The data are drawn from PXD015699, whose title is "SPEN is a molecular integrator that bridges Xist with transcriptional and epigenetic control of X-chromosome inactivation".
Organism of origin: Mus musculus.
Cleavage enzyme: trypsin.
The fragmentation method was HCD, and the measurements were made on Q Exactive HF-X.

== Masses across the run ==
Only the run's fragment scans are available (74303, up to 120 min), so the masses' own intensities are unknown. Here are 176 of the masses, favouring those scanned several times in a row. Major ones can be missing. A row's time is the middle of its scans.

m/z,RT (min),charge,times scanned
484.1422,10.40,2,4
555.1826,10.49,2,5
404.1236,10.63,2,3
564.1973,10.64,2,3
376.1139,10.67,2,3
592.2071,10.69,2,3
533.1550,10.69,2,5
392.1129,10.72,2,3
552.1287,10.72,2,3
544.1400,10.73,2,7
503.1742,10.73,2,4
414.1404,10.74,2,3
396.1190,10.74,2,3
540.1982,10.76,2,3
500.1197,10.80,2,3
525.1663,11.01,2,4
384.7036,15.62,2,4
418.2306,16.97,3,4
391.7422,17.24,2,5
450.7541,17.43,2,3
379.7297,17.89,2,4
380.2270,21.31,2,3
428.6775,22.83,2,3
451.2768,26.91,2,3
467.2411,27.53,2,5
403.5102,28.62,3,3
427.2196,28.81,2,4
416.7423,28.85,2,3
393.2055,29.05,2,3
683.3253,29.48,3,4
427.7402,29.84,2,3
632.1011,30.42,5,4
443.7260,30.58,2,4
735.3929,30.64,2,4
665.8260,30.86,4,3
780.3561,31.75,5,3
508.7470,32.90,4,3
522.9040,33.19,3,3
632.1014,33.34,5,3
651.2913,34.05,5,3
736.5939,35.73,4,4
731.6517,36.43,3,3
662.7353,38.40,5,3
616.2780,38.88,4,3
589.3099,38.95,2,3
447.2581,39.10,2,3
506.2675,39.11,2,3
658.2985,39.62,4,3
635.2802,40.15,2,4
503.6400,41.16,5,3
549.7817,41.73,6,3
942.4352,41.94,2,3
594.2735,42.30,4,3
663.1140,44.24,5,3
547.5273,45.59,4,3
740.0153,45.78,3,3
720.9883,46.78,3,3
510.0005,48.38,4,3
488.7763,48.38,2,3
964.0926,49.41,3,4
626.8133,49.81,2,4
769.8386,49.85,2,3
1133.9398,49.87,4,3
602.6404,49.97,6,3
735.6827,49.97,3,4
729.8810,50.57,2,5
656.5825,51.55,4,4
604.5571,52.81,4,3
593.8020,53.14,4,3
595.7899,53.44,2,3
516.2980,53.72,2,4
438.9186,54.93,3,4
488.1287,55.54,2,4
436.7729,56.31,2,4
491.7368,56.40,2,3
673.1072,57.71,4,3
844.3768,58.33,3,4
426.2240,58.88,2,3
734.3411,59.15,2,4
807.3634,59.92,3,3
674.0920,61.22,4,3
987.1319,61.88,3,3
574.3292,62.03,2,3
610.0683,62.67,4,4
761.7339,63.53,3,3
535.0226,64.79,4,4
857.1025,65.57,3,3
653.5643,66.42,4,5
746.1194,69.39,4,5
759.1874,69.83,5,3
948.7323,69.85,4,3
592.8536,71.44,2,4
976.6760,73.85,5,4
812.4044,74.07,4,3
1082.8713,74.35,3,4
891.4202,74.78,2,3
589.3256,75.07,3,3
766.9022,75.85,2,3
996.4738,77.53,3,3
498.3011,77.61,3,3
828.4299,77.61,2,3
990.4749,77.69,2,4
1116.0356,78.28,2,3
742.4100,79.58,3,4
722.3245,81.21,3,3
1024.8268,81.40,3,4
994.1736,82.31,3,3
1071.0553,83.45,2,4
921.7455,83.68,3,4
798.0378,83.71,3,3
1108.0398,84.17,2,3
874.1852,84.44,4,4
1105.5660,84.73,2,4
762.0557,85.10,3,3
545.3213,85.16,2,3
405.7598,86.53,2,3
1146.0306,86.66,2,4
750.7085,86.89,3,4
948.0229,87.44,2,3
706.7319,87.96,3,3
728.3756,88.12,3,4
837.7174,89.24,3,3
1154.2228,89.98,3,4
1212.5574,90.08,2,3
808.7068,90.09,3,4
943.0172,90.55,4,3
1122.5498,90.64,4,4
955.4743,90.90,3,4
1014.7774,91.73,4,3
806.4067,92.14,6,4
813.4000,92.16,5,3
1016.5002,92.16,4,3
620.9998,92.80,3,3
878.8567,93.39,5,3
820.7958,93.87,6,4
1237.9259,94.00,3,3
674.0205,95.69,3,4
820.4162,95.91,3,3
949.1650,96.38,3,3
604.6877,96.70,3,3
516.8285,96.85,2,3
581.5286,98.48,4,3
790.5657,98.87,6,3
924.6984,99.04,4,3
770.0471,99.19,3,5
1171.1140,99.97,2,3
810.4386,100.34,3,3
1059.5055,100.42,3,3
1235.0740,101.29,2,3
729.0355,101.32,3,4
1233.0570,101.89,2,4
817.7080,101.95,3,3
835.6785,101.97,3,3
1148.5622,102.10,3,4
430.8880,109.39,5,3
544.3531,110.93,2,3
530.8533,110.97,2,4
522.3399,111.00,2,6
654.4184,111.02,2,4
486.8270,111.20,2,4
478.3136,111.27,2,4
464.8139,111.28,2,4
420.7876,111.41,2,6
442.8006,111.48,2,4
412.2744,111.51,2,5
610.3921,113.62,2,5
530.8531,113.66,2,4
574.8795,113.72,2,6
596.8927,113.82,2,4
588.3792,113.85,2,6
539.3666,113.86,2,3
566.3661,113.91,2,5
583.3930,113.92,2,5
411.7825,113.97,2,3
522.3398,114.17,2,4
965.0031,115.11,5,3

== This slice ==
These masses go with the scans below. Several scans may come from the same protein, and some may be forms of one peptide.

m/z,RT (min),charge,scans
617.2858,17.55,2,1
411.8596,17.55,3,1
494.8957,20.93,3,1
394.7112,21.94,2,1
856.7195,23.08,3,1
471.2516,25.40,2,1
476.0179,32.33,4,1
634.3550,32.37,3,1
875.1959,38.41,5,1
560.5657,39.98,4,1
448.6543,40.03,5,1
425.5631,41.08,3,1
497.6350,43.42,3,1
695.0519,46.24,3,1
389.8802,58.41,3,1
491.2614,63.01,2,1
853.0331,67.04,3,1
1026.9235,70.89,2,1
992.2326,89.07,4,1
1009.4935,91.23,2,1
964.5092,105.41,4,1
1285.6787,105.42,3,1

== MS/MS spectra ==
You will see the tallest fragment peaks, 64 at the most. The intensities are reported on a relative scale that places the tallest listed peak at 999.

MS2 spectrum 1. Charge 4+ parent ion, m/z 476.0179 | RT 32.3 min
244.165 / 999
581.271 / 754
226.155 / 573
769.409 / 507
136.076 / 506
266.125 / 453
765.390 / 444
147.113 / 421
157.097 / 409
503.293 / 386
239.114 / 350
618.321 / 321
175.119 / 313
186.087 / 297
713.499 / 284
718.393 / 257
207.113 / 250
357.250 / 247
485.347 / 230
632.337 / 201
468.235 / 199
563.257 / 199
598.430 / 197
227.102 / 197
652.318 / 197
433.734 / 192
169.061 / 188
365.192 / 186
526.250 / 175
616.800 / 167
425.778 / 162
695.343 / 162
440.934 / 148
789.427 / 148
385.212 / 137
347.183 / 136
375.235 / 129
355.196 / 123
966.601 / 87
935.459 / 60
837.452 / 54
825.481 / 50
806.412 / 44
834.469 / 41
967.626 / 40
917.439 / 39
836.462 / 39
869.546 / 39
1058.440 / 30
Possible identities:
* HQVSEPKEPEAAIKLPK (near certain, 99%)
From: DNA (cytosine-5)-methyltransferase 1 (Dnmt1, P13864)
Assignments:
y1+	147.113
y2+	244.165
y3+	357.250
y4+	485.347
y5+	598.430
y8+	869.546
y9+	966.601
y12+++	440.934
b2+	266.125
b3+	365.192
b5+	581.271
b7+	806.412
b8+	935.459
b8++	468.235
b11++	616.800
b12++	652.318
y2-H2O+	226.155
b3-H2O+	347.183
b5-H2O+	563.257
b8-H2O+	917.439
EP internal	227.102
EPK internal	355.196

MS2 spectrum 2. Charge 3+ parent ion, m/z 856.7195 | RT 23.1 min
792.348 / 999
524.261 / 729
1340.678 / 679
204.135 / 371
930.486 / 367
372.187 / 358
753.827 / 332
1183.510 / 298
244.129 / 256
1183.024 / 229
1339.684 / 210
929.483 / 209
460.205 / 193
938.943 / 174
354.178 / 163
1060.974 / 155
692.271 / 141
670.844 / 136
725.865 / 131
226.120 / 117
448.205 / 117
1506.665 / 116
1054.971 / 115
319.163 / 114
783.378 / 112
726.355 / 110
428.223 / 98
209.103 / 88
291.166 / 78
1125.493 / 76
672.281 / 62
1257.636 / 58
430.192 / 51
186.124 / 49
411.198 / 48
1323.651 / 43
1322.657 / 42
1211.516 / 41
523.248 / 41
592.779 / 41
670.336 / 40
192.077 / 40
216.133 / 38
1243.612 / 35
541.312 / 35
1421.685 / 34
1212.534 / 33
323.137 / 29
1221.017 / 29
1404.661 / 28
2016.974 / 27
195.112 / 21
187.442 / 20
Possible identities:
* SKEDPDREARPETHLDEDEDGK (very likely, 90%)
From: DNA (cytosine-5)-methyltransferase 1 (Dnmt1, P13864)
Assignments:
y2+	204.135
y3+	319.163
y4+	448.205
y6+	692.271
y18++	1054.971
b2+	216.133
b4+	460.205
b6+	672.281
b10++	592.779
b16++	938.943
b18++	1060.974
b19++	1125.493
b20++	1183.024
b21++	1211.516
y2-H2O+	186.124
y4-H2O+	430.192
Likely co-fragmented peptide: DKQPNAQPQYLHGSK, charge 2, m/z 855.93; its peaks: b2+ 244.129, y3+ 291.166, b3+ 372.187, y4+ 428.223, y8+ 929.483

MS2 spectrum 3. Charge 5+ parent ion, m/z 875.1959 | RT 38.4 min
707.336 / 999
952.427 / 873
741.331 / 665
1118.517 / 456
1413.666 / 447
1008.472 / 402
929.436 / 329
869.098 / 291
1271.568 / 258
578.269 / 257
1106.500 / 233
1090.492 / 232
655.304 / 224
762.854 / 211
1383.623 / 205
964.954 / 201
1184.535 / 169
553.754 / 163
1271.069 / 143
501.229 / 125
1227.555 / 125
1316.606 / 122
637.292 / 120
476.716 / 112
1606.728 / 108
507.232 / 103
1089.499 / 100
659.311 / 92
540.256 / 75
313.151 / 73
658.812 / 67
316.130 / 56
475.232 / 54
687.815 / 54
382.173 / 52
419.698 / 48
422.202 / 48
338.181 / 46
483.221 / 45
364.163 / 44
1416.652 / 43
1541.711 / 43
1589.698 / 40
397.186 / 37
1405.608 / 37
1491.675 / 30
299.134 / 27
Possible identities:
* SNPHAAYPNPGPSTSQPQSSMGYSATSQQPPQYSHQTHRY (very likely, 90%)
From: Cyclin-dependent kinase 8 (Cdk8, Q8R3L8)
Assignments:
y2+	338.181
y10+	1316.606
y10++	658.812
y11+	1413.666
y11++	707.336
y12+	1541.711
y15++	929.436
y16++	964.954
y17++	1008.472
y19++	1118.517
y21++	1227.555
y22++	1271.069
y24++	1383.623
y29+++	1089.499
b3+	299.134
b5+	507.232
b6+	578.269
b7+	741.331
b8++	419.698
b9+	952.427
b9++	476.716
b11+	1106.500
b11++	553.754
b16+	1606.728
y12-NH3++	762.854
b13-NH3++	637.292
b14-NH3++	687.815
b16-NH3+	1589.698
SQP internal	313.151
PSTSQ internal	501.229
PHAAY internal	540.256
y10++ isotope	659.311
y22++ isotope	1271.568

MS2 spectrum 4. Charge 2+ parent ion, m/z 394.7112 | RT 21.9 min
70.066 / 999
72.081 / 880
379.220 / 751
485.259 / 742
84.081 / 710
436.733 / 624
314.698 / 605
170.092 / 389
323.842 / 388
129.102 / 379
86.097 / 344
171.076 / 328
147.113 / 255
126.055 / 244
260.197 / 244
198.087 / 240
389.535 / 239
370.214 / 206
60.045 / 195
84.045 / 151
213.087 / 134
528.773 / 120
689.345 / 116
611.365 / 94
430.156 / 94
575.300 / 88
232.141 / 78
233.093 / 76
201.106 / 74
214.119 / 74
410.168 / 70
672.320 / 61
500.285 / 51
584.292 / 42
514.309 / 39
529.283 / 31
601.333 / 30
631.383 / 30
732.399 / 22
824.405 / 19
Possible identities:
* VNEADIK (very likely, 95%)
From: DNA (cytosine-5)-methyltransferase 1 (Dnmt1, P13864)
Assignments:
y1+	147.113
y2+	260.197
y5+	575.300
y6+	689.345
b2+	214.119
y1-H2O+	129.102
y6-NH3+	672.320
NEAD internal	430.156
imm V	72.081
imm E-H2O	84.045
imm K-NH3	84.081
imm L/I	86.097

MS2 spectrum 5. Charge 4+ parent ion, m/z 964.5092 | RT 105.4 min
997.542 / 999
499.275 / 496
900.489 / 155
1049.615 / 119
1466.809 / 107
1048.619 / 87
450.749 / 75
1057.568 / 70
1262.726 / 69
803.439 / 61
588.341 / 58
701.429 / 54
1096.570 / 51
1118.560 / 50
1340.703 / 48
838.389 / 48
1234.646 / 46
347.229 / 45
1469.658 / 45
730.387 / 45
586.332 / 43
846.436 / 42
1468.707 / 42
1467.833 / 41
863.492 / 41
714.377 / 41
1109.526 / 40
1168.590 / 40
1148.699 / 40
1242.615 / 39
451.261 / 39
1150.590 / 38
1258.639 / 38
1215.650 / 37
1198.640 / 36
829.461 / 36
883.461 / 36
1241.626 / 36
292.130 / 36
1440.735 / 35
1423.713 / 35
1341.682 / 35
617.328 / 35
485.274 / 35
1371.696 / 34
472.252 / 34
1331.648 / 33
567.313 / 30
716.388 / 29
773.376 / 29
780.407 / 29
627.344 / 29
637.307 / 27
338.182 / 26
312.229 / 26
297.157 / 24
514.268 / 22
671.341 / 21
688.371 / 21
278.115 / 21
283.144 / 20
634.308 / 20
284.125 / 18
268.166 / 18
Possible identities:
* IVVEFLQNNPDAVYEDLINKIETTVPPSTINVNR (very likely, 90%)
From: DNA (cytosine-5)-methyltransferase 1 (Dnmt1, P13864)
Assignments:
y7+	803.439
y8+	900.489
y8++	450.749
y9+	997.542
y9++	499.275
y13++	714.377
b3+	312.229
b5+	588.341
b6+	701.429
b9+	1057.568
b12+	1340.703
y8-NH3+	883.461
b24-NH3++	1371.696
PDA internal	284.125
NKIE internal	485.274

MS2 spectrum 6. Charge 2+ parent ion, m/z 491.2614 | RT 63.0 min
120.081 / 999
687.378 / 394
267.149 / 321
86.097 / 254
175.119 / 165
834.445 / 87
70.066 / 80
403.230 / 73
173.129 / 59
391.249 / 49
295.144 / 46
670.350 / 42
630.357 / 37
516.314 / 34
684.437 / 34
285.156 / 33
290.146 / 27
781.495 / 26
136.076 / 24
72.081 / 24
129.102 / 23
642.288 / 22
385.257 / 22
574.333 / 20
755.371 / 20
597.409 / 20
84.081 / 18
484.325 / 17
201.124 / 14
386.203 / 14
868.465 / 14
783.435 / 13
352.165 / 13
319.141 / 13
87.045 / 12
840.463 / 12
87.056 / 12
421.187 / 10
Possible identities:
* FFGNILDR (near certain, 99%)
From: DNA (cytosine-5)-methyltransferase 1 (Dnmt1, P13864)
Assignments:
y1+	175.119
y2+	290.146
y3+	403.230
y4+	516.314
y5+	630.357
y6+	687.378
y7+	834.445
b2+	295.144
b3+	352.165
y3-NH3+	386.203
y6-NH3+	670.350
a2+	267.149
GNI internal	285.156
FGN internal	319.141
imm L/I	86.097
imm N	87.056
imm F	120.081

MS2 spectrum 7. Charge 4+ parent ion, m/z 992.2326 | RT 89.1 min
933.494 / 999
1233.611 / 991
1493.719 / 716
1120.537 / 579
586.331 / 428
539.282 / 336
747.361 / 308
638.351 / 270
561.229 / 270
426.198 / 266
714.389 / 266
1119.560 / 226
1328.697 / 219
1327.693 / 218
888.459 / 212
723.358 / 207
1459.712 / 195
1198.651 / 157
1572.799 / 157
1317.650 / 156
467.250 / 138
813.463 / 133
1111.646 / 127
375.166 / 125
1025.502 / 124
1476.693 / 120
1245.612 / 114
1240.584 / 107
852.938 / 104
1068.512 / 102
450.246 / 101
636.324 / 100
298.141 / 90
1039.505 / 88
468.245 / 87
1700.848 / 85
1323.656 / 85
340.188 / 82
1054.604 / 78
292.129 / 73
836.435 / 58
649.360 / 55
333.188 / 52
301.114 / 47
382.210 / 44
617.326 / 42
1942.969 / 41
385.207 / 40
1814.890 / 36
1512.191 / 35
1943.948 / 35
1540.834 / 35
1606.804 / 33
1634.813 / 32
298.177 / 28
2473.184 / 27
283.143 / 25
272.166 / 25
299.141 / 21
Possible identities:
* TITVRDTMSDLPEIQNGASNSEIPYNGEPLSWFQR (very likely, 90%)
From: DNA (cytosine-5)-methyltransferase 1 (Dnmt1, P13864)
Assignments:
y3+	450.246
y4+	636.324
y5+	723.358
y6+	836.435
y7+	933.494
y7++	467.250
y9+	1119.560
y12+	1493.719
y12++	747.361
y13+	1606.804
b10+	1120.537
b11+	1233.611
b13+	1459.712
b14+	1572.799
b15+	1700.848
b16+	1814.890
b18+	1942.969
b23+	2473.184
y12-NH3+	1476.693
b3-H2O+	298.177
NGE internal	301.114
LPE internal	340.188
PYN internal	375.166
PEIQ internal	468.245
PYNGE internal	561.229

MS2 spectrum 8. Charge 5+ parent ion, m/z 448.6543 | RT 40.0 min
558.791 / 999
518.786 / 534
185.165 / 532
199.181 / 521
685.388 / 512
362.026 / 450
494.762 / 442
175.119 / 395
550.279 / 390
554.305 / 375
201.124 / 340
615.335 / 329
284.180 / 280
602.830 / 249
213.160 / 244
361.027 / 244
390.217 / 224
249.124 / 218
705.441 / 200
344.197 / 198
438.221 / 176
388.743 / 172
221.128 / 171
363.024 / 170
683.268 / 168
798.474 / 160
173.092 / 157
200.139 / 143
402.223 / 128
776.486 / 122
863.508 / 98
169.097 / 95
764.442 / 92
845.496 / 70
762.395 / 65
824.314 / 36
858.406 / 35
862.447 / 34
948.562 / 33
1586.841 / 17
Possible identities:
* TAPARVPALASPAGSLPDHVRR (very likely, 90%)
From: DNA (cytosine-5)-methyltransferase 1 (Dnmt1, P13864)
Assignments:
y1+	175.119
y4++	284.180
y6++	390.217
y9++	518.786
y10++	554.305
y11++	602.830
y11+++	402.223
b2+	173.092
b8+	764.442
b10+	948.562
y6-NH3+	762.395

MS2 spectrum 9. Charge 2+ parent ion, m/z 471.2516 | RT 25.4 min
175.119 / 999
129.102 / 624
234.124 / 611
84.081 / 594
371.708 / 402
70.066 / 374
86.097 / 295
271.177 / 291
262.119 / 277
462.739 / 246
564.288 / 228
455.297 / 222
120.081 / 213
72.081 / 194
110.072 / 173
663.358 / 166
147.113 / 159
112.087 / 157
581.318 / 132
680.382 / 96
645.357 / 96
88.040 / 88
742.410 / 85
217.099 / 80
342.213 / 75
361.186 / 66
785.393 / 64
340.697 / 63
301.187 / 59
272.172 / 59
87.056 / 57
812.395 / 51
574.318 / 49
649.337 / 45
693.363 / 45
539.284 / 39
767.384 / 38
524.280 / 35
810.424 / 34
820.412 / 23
Possible identities:
* NFVSYRR (likely, 80%)
* another sequence or form (long shot, 20%)
From: DNA (cytosine-5)-methyltransferase 1 (Dnmt1, P13864), if the peptide is right
Assignments:
y1+	175.119
y4+	581.318
y5+	680.382
y5++	340.697
b2+	262.119
b3+	361.186
b6+	767.384
y4-NH3+	564.288
y5-NH3+	663.358
y6-NH3+	810.424
a1+	87.056
a2+	234.124
precursor-NH3++	462.739
imm V	72.081
imm R-NH3	112.087
imm F	120.081

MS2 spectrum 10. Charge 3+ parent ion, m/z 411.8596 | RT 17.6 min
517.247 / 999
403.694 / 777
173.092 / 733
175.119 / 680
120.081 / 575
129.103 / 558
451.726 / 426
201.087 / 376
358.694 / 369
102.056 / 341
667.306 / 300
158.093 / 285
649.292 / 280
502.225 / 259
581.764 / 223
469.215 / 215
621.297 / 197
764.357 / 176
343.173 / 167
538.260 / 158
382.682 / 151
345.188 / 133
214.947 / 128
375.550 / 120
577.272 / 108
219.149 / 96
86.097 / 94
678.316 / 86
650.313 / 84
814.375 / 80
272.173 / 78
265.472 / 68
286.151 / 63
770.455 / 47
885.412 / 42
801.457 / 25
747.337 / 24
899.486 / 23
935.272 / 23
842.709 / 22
Possible identities:
* AEMADSNRSPR (near certain, 99%)
From: DNA (cytosine-5)-methyltransferase 1 (Dnmt1, P13864)
Assignments:
y1+	175.119
y2+	272.173
y6++	358.694
y8++	451.726
y9++	517.247
y10++	581.764
b2+	201.087
y1-NH3+	158.093
y7-NH3+	814.375
y8-NH3+	885.412
a2+	173.092
imm E	102.056

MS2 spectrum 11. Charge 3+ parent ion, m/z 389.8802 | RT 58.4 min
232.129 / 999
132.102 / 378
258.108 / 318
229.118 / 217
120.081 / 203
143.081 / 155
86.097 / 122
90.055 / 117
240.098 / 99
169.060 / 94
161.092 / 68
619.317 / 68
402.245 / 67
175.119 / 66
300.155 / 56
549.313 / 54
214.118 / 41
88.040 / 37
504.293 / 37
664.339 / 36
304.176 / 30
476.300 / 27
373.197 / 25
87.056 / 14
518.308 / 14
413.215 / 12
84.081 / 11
Possible identities:
* RFSLDFNLR (near certain, 99%)
From: Transcriptional repressor protein YY1 (Yy1, Q00899) (or a close relative)
Assignments:
y1+	175.119
y3+	402.245
y4+	549.313
y5+	664.339
b2+	304.176
b4+	504.293
b5+	619.317
b3-H2O+	373.197
a4+	476.300
imm L/I	86.097
imm N	87.056
imm D	88.040
imm F	120.081

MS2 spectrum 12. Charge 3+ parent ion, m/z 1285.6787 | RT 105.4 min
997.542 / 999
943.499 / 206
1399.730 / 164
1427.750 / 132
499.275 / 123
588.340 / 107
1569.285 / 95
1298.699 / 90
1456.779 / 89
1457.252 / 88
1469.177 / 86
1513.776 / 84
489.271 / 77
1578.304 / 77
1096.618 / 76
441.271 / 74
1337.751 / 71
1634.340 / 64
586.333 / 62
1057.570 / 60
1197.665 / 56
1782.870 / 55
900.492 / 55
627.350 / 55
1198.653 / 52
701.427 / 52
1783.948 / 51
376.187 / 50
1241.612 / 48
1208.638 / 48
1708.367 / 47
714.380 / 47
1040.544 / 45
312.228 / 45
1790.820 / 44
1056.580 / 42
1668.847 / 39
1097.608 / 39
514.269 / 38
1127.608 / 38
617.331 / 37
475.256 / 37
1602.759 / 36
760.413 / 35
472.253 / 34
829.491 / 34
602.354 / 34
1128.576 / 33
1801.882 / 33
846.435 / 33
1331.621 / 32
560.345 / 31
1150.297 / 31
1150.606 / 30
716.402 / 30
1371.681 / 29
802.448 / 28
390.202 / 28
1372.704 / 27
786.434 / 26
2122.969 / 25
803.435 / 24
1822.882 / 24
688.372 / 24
The same neutral mass as scan 5, in a different charge state and at about the same time. Recurring here: that scan's b5+, b6+, b9+, y7+, y8+, y9+, y9++ and y13++.
Possible identities:
* IVVEFLQNNPDAVYEDLINKIETTVPPSTINVNR (near certain, 99%)
From: DNA (cytosine-5)-methyltransferase 1 (Dnmt1, P13864)
Assignments:
y6+	716.402
y7+	803.435
y8+	900.492
y9+	997.542
y9++	499.275
y10+	1096.618
y11+	1197.665
y12+	1298.699
y13+	1427.750
y13++	714.380
y21++	1208.638
y25++	1399.730
y27++	1513.776
y29++	1634.340
b3+	312.228
b4+	441.271
b5+	588.340
b6+	701.427
b7+	829.491
b9+	1057.570
b32++	1783.948
y28-NH3++	1569.285
b9-NH3+	1040.544
b24-NH3++	1371.681
b30-NH3++	1668.847
a5+	560.345
VEF internal	376.187
EFL internal	390.202
VVEF internal	475.256
VEFL internal	489.271

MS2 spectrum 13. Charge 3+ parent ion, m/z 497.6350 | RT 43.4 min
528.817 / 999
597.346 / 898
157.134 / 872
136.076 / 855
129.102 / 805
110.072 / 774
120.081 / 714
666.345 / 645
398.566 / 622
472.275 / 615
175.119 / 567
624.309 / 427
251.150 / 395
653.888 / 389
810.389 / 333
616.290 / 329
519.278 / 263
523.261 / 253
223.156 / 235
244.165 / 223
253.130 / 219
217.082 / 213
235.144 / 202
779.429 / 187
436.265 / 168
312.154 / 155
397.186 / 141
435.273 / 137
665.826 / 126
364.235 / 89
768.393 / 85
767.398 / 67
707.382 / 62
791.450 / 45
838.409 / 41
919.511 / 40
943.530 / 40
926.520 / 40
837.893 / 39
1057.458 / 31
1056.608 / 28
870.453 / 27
Possible identities:
* ALIHLAGVSLGQRR (very likely, 90%)
From: DNA (cytosine-5)-methyltransferase 1 (Dnmt1, P13864)
Assignments:
y1+	175.119
y9++	472.275
y10++	528.817
y11++	597.346
y11+++	398.566
y12++	653.888
b4+	435.273
y9-NH3+	926.520
a2+	157.134
IH-CO internal	223.156
IH internal	251.150
LIH internal	364.235
imm H	110.072

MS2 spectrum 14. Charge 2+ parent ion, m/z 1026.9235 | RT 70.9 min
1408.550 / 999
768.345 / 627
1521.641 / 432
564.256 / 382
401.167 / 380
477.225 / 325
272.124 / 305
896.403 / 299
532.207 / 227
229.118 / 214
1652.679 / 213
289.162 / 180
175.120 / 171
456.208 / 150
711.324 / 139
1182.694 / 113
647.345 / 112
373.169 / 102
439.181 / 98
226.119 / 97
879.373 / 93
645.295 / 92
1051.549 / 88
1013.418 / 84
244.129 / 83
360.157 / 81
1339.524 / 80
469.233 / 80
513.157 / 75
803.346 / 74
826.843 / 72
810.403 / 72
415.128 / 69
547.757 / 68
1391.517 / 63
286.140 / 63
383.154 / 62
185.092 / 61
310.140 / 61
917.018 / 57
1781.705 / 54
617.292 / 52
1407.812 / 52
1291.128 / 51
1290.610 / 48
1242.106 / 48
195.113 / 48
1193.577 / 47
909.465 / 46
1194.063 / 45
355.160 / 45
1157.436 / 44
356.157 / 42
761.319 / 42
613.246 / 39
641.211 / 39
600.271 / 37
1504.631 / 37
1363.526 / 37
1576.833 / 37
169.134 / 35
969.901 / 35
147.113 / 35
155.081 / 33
Possible identities: unassigned

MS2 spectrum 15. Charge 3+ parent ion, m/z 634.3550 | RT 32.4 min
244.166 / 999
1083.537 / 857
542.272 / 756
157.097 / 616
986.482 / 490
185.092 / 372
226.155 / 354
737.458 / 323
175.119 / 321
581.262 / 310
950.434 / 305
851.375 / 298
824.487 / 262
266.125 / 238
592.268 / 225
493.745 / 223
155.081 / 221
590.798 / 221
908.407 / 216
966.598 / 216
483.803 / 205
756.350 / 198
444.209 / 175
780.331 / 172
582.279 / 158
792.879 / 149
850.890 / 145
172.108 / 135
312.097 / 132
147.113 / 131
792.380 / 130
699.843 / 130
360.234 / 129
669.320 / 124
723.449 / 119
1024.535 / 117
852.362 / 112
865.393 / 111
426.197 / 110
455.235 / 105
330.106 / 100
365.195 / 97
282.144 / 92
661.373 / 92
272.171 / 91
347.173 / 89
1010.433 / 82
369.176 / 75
Same neutral mass as scan 1, in a different charge state and at about the same time. Shared peaks include that scan's b2+, b3+, b5+, y1+, y2+ and y9+.
Possible identities:
* HQVSEPKEPEAAIKLPK (very likely, 90%)
From: DNA (cytosine-5)-methyltransferase 1 (Dnmt1, P13864)
Assignments:
y1+	147.113
y2+	244.166
y9+	966.598
y9++	483.803
b2+	266.125
b3+	365.195
b5+	581.262
y2-H2O+	226.155
PEAA internal	369.176
QVSE internal	444.209

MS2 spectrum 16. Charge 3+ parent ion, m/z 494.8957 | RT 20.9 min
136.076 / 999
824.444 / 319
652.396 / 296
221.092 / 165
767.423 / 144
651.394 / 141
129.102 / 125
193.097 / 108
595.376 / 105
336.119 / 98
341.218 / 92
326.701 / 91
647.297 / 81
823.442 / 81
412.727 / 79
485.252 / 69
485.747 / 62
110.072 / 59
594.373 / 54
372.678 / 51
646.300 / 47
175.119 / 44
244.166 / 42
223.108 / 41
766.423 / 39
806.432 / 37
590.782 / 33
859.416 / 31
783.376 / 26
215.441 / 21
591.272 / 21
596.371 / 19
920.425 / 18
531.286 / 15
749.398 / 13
Possible identities:
* TSNPYHHDQLDR (very likely, 90%)
From: Cyclin-dependent kinase 8 (Cdk8, Q8R3L8)
Assignments:
y1+	175.119
y4+	531.286
y6+	783.376
y7+	920.425
y9++	590.782
imm H	110.072
imm Y	136.076
Likely co-fragmented peptide: YGDGPRPPK, charge 2, m/z 493.76; its peaks: b2+ 221.092, y2+ 244.166, b3+ 336.119, y3+ 341.218, y5+ 594.373, b6+ 646.300, y6+ 651.394, y7+ 766.423, y8+ 823.442

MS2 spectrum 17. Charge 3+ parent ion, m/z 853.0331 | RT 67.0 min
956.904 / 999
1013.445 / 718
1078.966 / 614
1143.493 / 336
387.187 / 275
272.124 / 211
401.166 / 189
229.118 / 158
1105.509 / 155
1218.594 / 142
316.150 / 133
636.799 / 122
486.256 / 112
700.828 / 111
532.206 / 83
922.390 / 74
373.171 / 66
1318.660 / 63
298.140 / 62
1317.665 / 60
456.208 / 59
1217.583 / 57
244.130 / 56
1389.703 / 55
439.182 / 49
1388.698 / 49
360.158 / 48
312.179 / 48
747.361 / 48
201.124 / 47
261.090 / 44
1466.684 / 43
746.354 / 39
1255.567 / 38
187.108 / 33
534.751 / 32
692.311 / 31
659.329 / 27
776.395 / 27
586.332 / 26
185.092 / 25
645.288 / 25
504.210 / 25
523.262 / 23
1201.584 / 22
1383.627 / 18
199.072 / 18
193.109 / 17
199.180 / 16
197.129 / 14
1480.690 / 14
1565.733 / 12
Possible identities:
* GDVEMLCGGPPCQGFS(-18.01)GM(+15.99)NRFNSR (long shot, 30%)
* another sequence or form (likely, 70%)
From: DNA (cytosine-5)-methyltransferase 1 (Dnmt1, P13864), if the peptide is right
Assignments:
y4+	523.262
y18++	956.904
y19++	1013.445
y20++	1078.966
y21++	1143.493
b3+	272.124
b4+	401.166
b5+	532.206
b6+	645.288
a3+	244.130
a4+	373.171
a5+	504.210
VE-CO internal	201.124
VE internal	229.118
EM internal	261.090
VEM internal	360.158

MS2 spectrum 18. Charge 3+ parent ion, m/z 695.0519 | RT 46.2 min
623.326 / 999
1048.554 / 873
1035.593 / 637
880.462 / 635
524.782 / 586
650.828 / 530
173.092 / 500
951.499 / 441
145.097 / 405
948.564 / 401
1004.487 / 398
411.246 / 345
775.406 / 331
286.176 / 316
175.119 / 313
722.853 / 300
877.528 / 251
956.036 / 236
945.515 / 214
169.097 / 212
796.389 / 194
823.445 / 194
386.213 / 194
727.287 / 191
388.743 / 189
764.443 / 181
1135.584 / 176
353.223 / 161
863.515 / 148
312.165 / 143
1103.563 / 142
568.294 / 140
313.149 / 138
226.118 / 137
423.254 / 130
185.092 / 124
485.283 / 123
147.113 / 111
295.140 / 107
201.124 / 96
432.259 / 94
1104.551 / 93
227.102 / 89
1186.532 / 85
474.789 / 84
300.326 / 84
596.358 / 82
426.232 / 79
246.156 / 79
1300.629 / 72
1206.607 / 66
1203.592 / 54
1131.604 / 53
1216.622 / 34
Against scan 8, the neutral mass is about 156.10 Da lighter. Shared peaks include scan 8's b2+, b8+, b10+ and y1+. Shifted by that mass, divided by the ion's charge: that scan's y6++ to 312.165 (y5++ here), y11++ to 524.782 (y10++ here).
Possible identities:
* TAPARVPALASPAGSLPDHVR (near certain, 99%)
From: DNA (cytosine-5)-methyltransferase 1 (Dnmt1, P13864)
Assignments:
y1+	175.119
y3+	411.246
y5+	623.326
y5++	312.165
y7+	823.445
y8+	880.462
y9+	951.499
y10+	1048.554
y10++	524.782
y11+	1135.584
y11++	568.294
y12+	1206.607
y19++	956.036
b2+	173.092
b6+	596.358
b8+	764.443
b9+	877.528
b10+	948.564
b10++	474.789
b11+	1035.593
a2+	145.097
AP internal	169.097
SP internal	185.092
SL internal	201.124
PAG internal	226.118
SPAG internal	313.149
PAGSL internal	426.232

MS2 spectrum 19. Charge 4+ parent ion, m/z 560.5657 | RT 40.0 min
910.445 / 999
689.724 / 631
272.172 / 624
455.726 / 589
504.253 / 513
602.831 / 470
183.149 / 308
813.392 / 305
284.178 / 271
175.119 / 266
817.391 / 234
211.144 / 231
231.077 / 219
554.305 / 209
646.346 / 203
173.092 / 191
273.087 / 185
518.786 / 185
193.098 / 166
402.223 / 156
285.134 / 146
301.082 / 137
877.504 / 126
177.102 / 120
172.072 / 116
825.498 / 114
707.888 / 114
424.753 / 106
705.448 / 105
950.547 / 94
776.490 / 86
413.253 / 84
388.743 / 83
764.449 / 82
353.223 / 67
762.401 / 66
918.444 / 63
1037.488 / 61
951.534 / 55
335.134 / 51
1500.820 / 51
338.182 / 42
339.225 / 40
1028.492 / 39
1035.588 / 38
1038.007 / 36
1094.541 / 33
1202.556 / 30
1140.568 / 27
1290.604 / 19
Same neutral mass as scan 8, in a different charge state and at about the same time. Recurring here: scan 8's b2+, b8+, y1+, y4++, y9++, y10++, y11++ and y11+++.
Possible identities:
* TAPARVPALASPAGSLPDHVRR (very likely, 90%)
From: DNA (cytosine-5)-methyltransferase 1 (Dnmt1, P13864)
Assignments:
y1+	175.119
y4++	284.178
y9++	518.786
y10++	554.305
y11++	602.831
y11+++	402.223
y12++	646.346
y20+++	689.724
b2+	173.092
b8+	764.449
b11+	1035.588
y6-NH3+	762.401

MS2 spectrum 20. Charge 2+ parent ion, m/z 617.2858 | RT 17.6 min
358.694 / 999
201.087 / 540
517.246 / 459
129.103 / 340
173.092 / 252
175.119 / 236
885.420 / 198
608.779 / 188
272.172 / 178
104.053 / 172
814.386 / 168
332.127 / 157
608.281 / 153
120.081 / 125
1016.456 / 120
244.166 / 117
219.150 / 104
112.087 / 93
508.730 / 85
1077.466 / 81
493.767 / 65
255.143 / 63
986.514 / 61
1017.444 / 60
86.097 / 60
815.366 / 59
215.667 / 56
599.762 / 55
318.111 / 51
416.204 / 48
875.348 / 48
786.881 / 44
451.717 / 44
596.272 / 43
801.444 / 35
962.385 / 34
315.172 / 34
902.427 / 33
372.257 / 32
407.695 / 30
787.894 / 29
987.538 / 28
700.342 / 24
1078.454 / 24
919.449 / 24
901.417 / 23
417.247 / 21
Same neutral mass as scan 10, in a different charge state and at about the same time. Shared peaks include scan 10's b2+, y1+, y2+, y6++, y8++ and y9++.
Possible identities:
* AEMADSNRSPR (near certain, 99%)
From: DNA (cytosine-5)-methyltransferase 1 (Dnmt1, P13864)
Assignments:
y1+	175.119
y2+	272.172
y5++	315.172
y6++	358.694
y7++	416.204
y8+	902.427
y8++	451.717
y9++	517.246
b2+	201.087
b3+	332.127
b9+	962.385
y2-NH3+	255.143
y7-NH3+	814.386
y7-NH3++	407.695
y8-NH3+	885.420
y9-NH3+	1016.456
y9-NH3++	508.730
a2+	173.092
precursor-H2O++	608.281
precursor-NH3++	608.779
MAD internal	318.111
imm M	104.053
imm R-NH3	112.087

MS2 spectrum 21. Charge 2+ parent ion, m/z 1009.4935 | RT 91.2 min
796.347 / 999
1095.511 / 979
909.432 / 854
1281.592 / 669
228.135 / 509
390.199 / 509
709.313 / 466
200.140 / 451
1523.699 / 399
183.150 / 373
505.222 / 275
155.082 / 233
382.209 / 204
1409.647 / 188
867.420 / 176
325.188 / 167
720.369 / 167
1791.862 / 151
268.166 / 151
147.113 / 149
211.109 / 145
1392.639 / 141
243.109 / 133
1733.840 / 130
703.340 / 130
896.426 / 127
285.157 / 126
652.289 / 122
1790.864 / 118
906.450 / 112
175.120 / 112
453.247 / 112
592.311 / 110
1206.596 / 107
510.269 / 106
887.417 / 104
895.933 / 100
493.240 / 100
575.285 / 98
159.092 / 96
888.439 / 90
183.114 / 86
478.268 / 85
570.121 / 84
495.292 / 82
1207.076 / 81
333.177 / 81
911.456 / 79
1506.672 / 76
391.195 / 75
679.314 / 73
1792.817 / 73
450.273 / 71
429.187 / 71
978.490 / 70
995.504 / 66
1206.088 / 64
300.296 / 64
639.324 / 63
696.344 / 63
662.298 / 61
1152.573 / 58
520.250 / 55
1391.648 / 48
Possible identities:
* NLGPINQWWLSGFDGGEK (near certain, 99%)
From: DNA (cytosine-5)-methyltransferase 1 (Dnmt1, P13864)
Assignments:
y1+	147.113
y3+	333.177
y4+	390.199
y5+	505.222
y6+	652.289
y7+	709.313
y8+	796.347
y9+	909.432
y10+	1095.511
y11+	1281.592
y12+	1409.647
y13+	1523.699
y15+	1733.840
y15++	867.420
y16+	1790.864
y16++	895.933
b2+	228.135
b3+	285.157
b4+	382.209
b5+	495.292
y12-H2O+	1391.648
y13-NH3+	1506.672
y16-NH3++	887.417
b2-NH3+	211.109
b5-NH3+	478.268
b6-NH3+	592.311
b7-NH3+	720.369
b8-NH3+	906.450
a2+	200.140
GP internal	155.082
NQ internal	243.109
LGP internal	268.166
PIN internal	325.188
NQW internal	429.187
PINQ internal	453.247
PINQW internal	639.324
imm W	159.092
y16+ isotope	1791.862

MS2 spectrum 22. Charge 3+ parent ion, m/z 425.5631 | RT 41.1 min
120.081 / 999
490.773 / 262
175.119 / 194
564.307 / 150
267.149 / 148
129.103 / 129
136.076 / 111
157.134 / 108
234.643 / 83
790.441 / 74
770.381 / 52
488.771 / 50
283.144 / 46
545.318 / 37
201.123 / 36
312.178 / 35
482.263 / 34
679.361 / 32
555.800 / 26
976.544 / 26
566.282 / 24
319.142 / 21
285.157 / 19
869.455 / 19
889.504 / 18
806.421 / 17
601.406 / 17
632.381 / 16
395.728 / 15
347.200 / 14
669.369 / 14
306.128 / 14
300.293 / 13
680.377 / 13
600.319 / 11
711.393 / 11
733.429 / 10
Possible identities:
* FFGNILDRHR (near certain, 99%)
From: DNA (cytosine-5)-methyltransferase 1 (Dnmt1, P13864)
Assignments:
y1+	175.119
y2+	312.178
y3++	234.643
y8++	490.773
y9++	564.307
y4-NH3+	566.282
y5-NH3+	679.361
y9-NH3++	555.800
a2+	267.149
GNI internal	285.157
FGN internal	319.142
imm F	120.081

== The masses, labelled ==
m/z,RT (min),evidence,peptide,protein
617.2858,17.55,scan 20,AEMADSNRSPR,Dnmt1
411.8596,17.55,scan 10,AEMADSNRSPR,Dnmt1
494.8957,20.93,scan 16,TSNPYHHDQLDR,Cdk8
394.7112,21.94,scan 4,VNEADIK,Dnmt1
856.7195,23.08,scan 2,SKEDPDREARPETHLDEDEDGK,Dnmt1
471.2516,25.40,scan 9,NFVSYRR (uncertain),"Dnmt1, if the peptide is right"
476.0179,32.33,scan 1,HQVSEPKEPEAAIKLPK,Dnmt1
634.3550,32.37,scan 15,HQVSEPKEPEAAIKLPK,Dnmt1
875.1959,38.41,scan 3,SNPHAAYPNPGPSTSQPQSSMGYSATSQQPPQYSHQTHRY,Cdk8
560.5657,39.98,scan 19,TAPARVPALASPAGSLPDHVRR,Dnmt1
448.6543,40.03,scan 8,TAPARVPALASPAGSLPDHVRR,Dnmt1
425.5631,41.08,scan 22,FFGNILDRHR,Dnmt1
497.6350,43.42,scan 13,ALIHLAGVSLGQRR,Dnmt1
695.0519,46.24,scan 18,TAPARVPALASPAGSLPDHVR,Dnmt1
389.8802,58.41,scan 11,RFSLDFNLR,Yy1 (or a close relative)
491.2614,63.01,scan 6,FFGNILDR,Dnmt1
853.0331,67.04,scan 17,GDVEMLCGGPPCQGFS(-18.01)GM(+15.99)NRFNSR (only a guess),"Dnmt1, if the peptide is right"
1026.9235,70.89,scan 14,unassigned,-
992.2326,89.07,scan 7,TITVRDTMSDLPEIQNGASNSEIPYNGEPLSWFQR,Dnmt1
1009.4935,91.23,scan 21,NLGPINQWWLSGFDGGEK,Dnmt1
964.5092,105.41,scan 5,IVVEFLQNNPDAVYEDLINKIETTVPPSTINVNR,Dnmt1
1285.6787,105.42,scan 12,IVVEFLQNNPDAVYEDLINKIETTVPPSTINVNR,Dnmt1

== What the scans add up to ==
- Scans 1, 2, 4, 5, 6, 7, 8, 10, 12, 13, 15, 18, 19, 20, 21 and 22: 12 peptides of DNA (cytosine-5)-methyltransferase 1 (Dnmt1, P13864). These scans cover residues 5-26, 117-127, 254-275, 463-480, 517-550, 589-602, 1012-1018, 1125-1141, 1367-1401 and 1567-1576 of its 1620 residues. Scans 9 and 17 may belong here too.
- Scans 3 and 16: 2 peptides of Cyclin-dependent kinase 8 (Cdk8, Q8R3L8). These scans cover residues 243-254 and 425-464 of its 464 residues.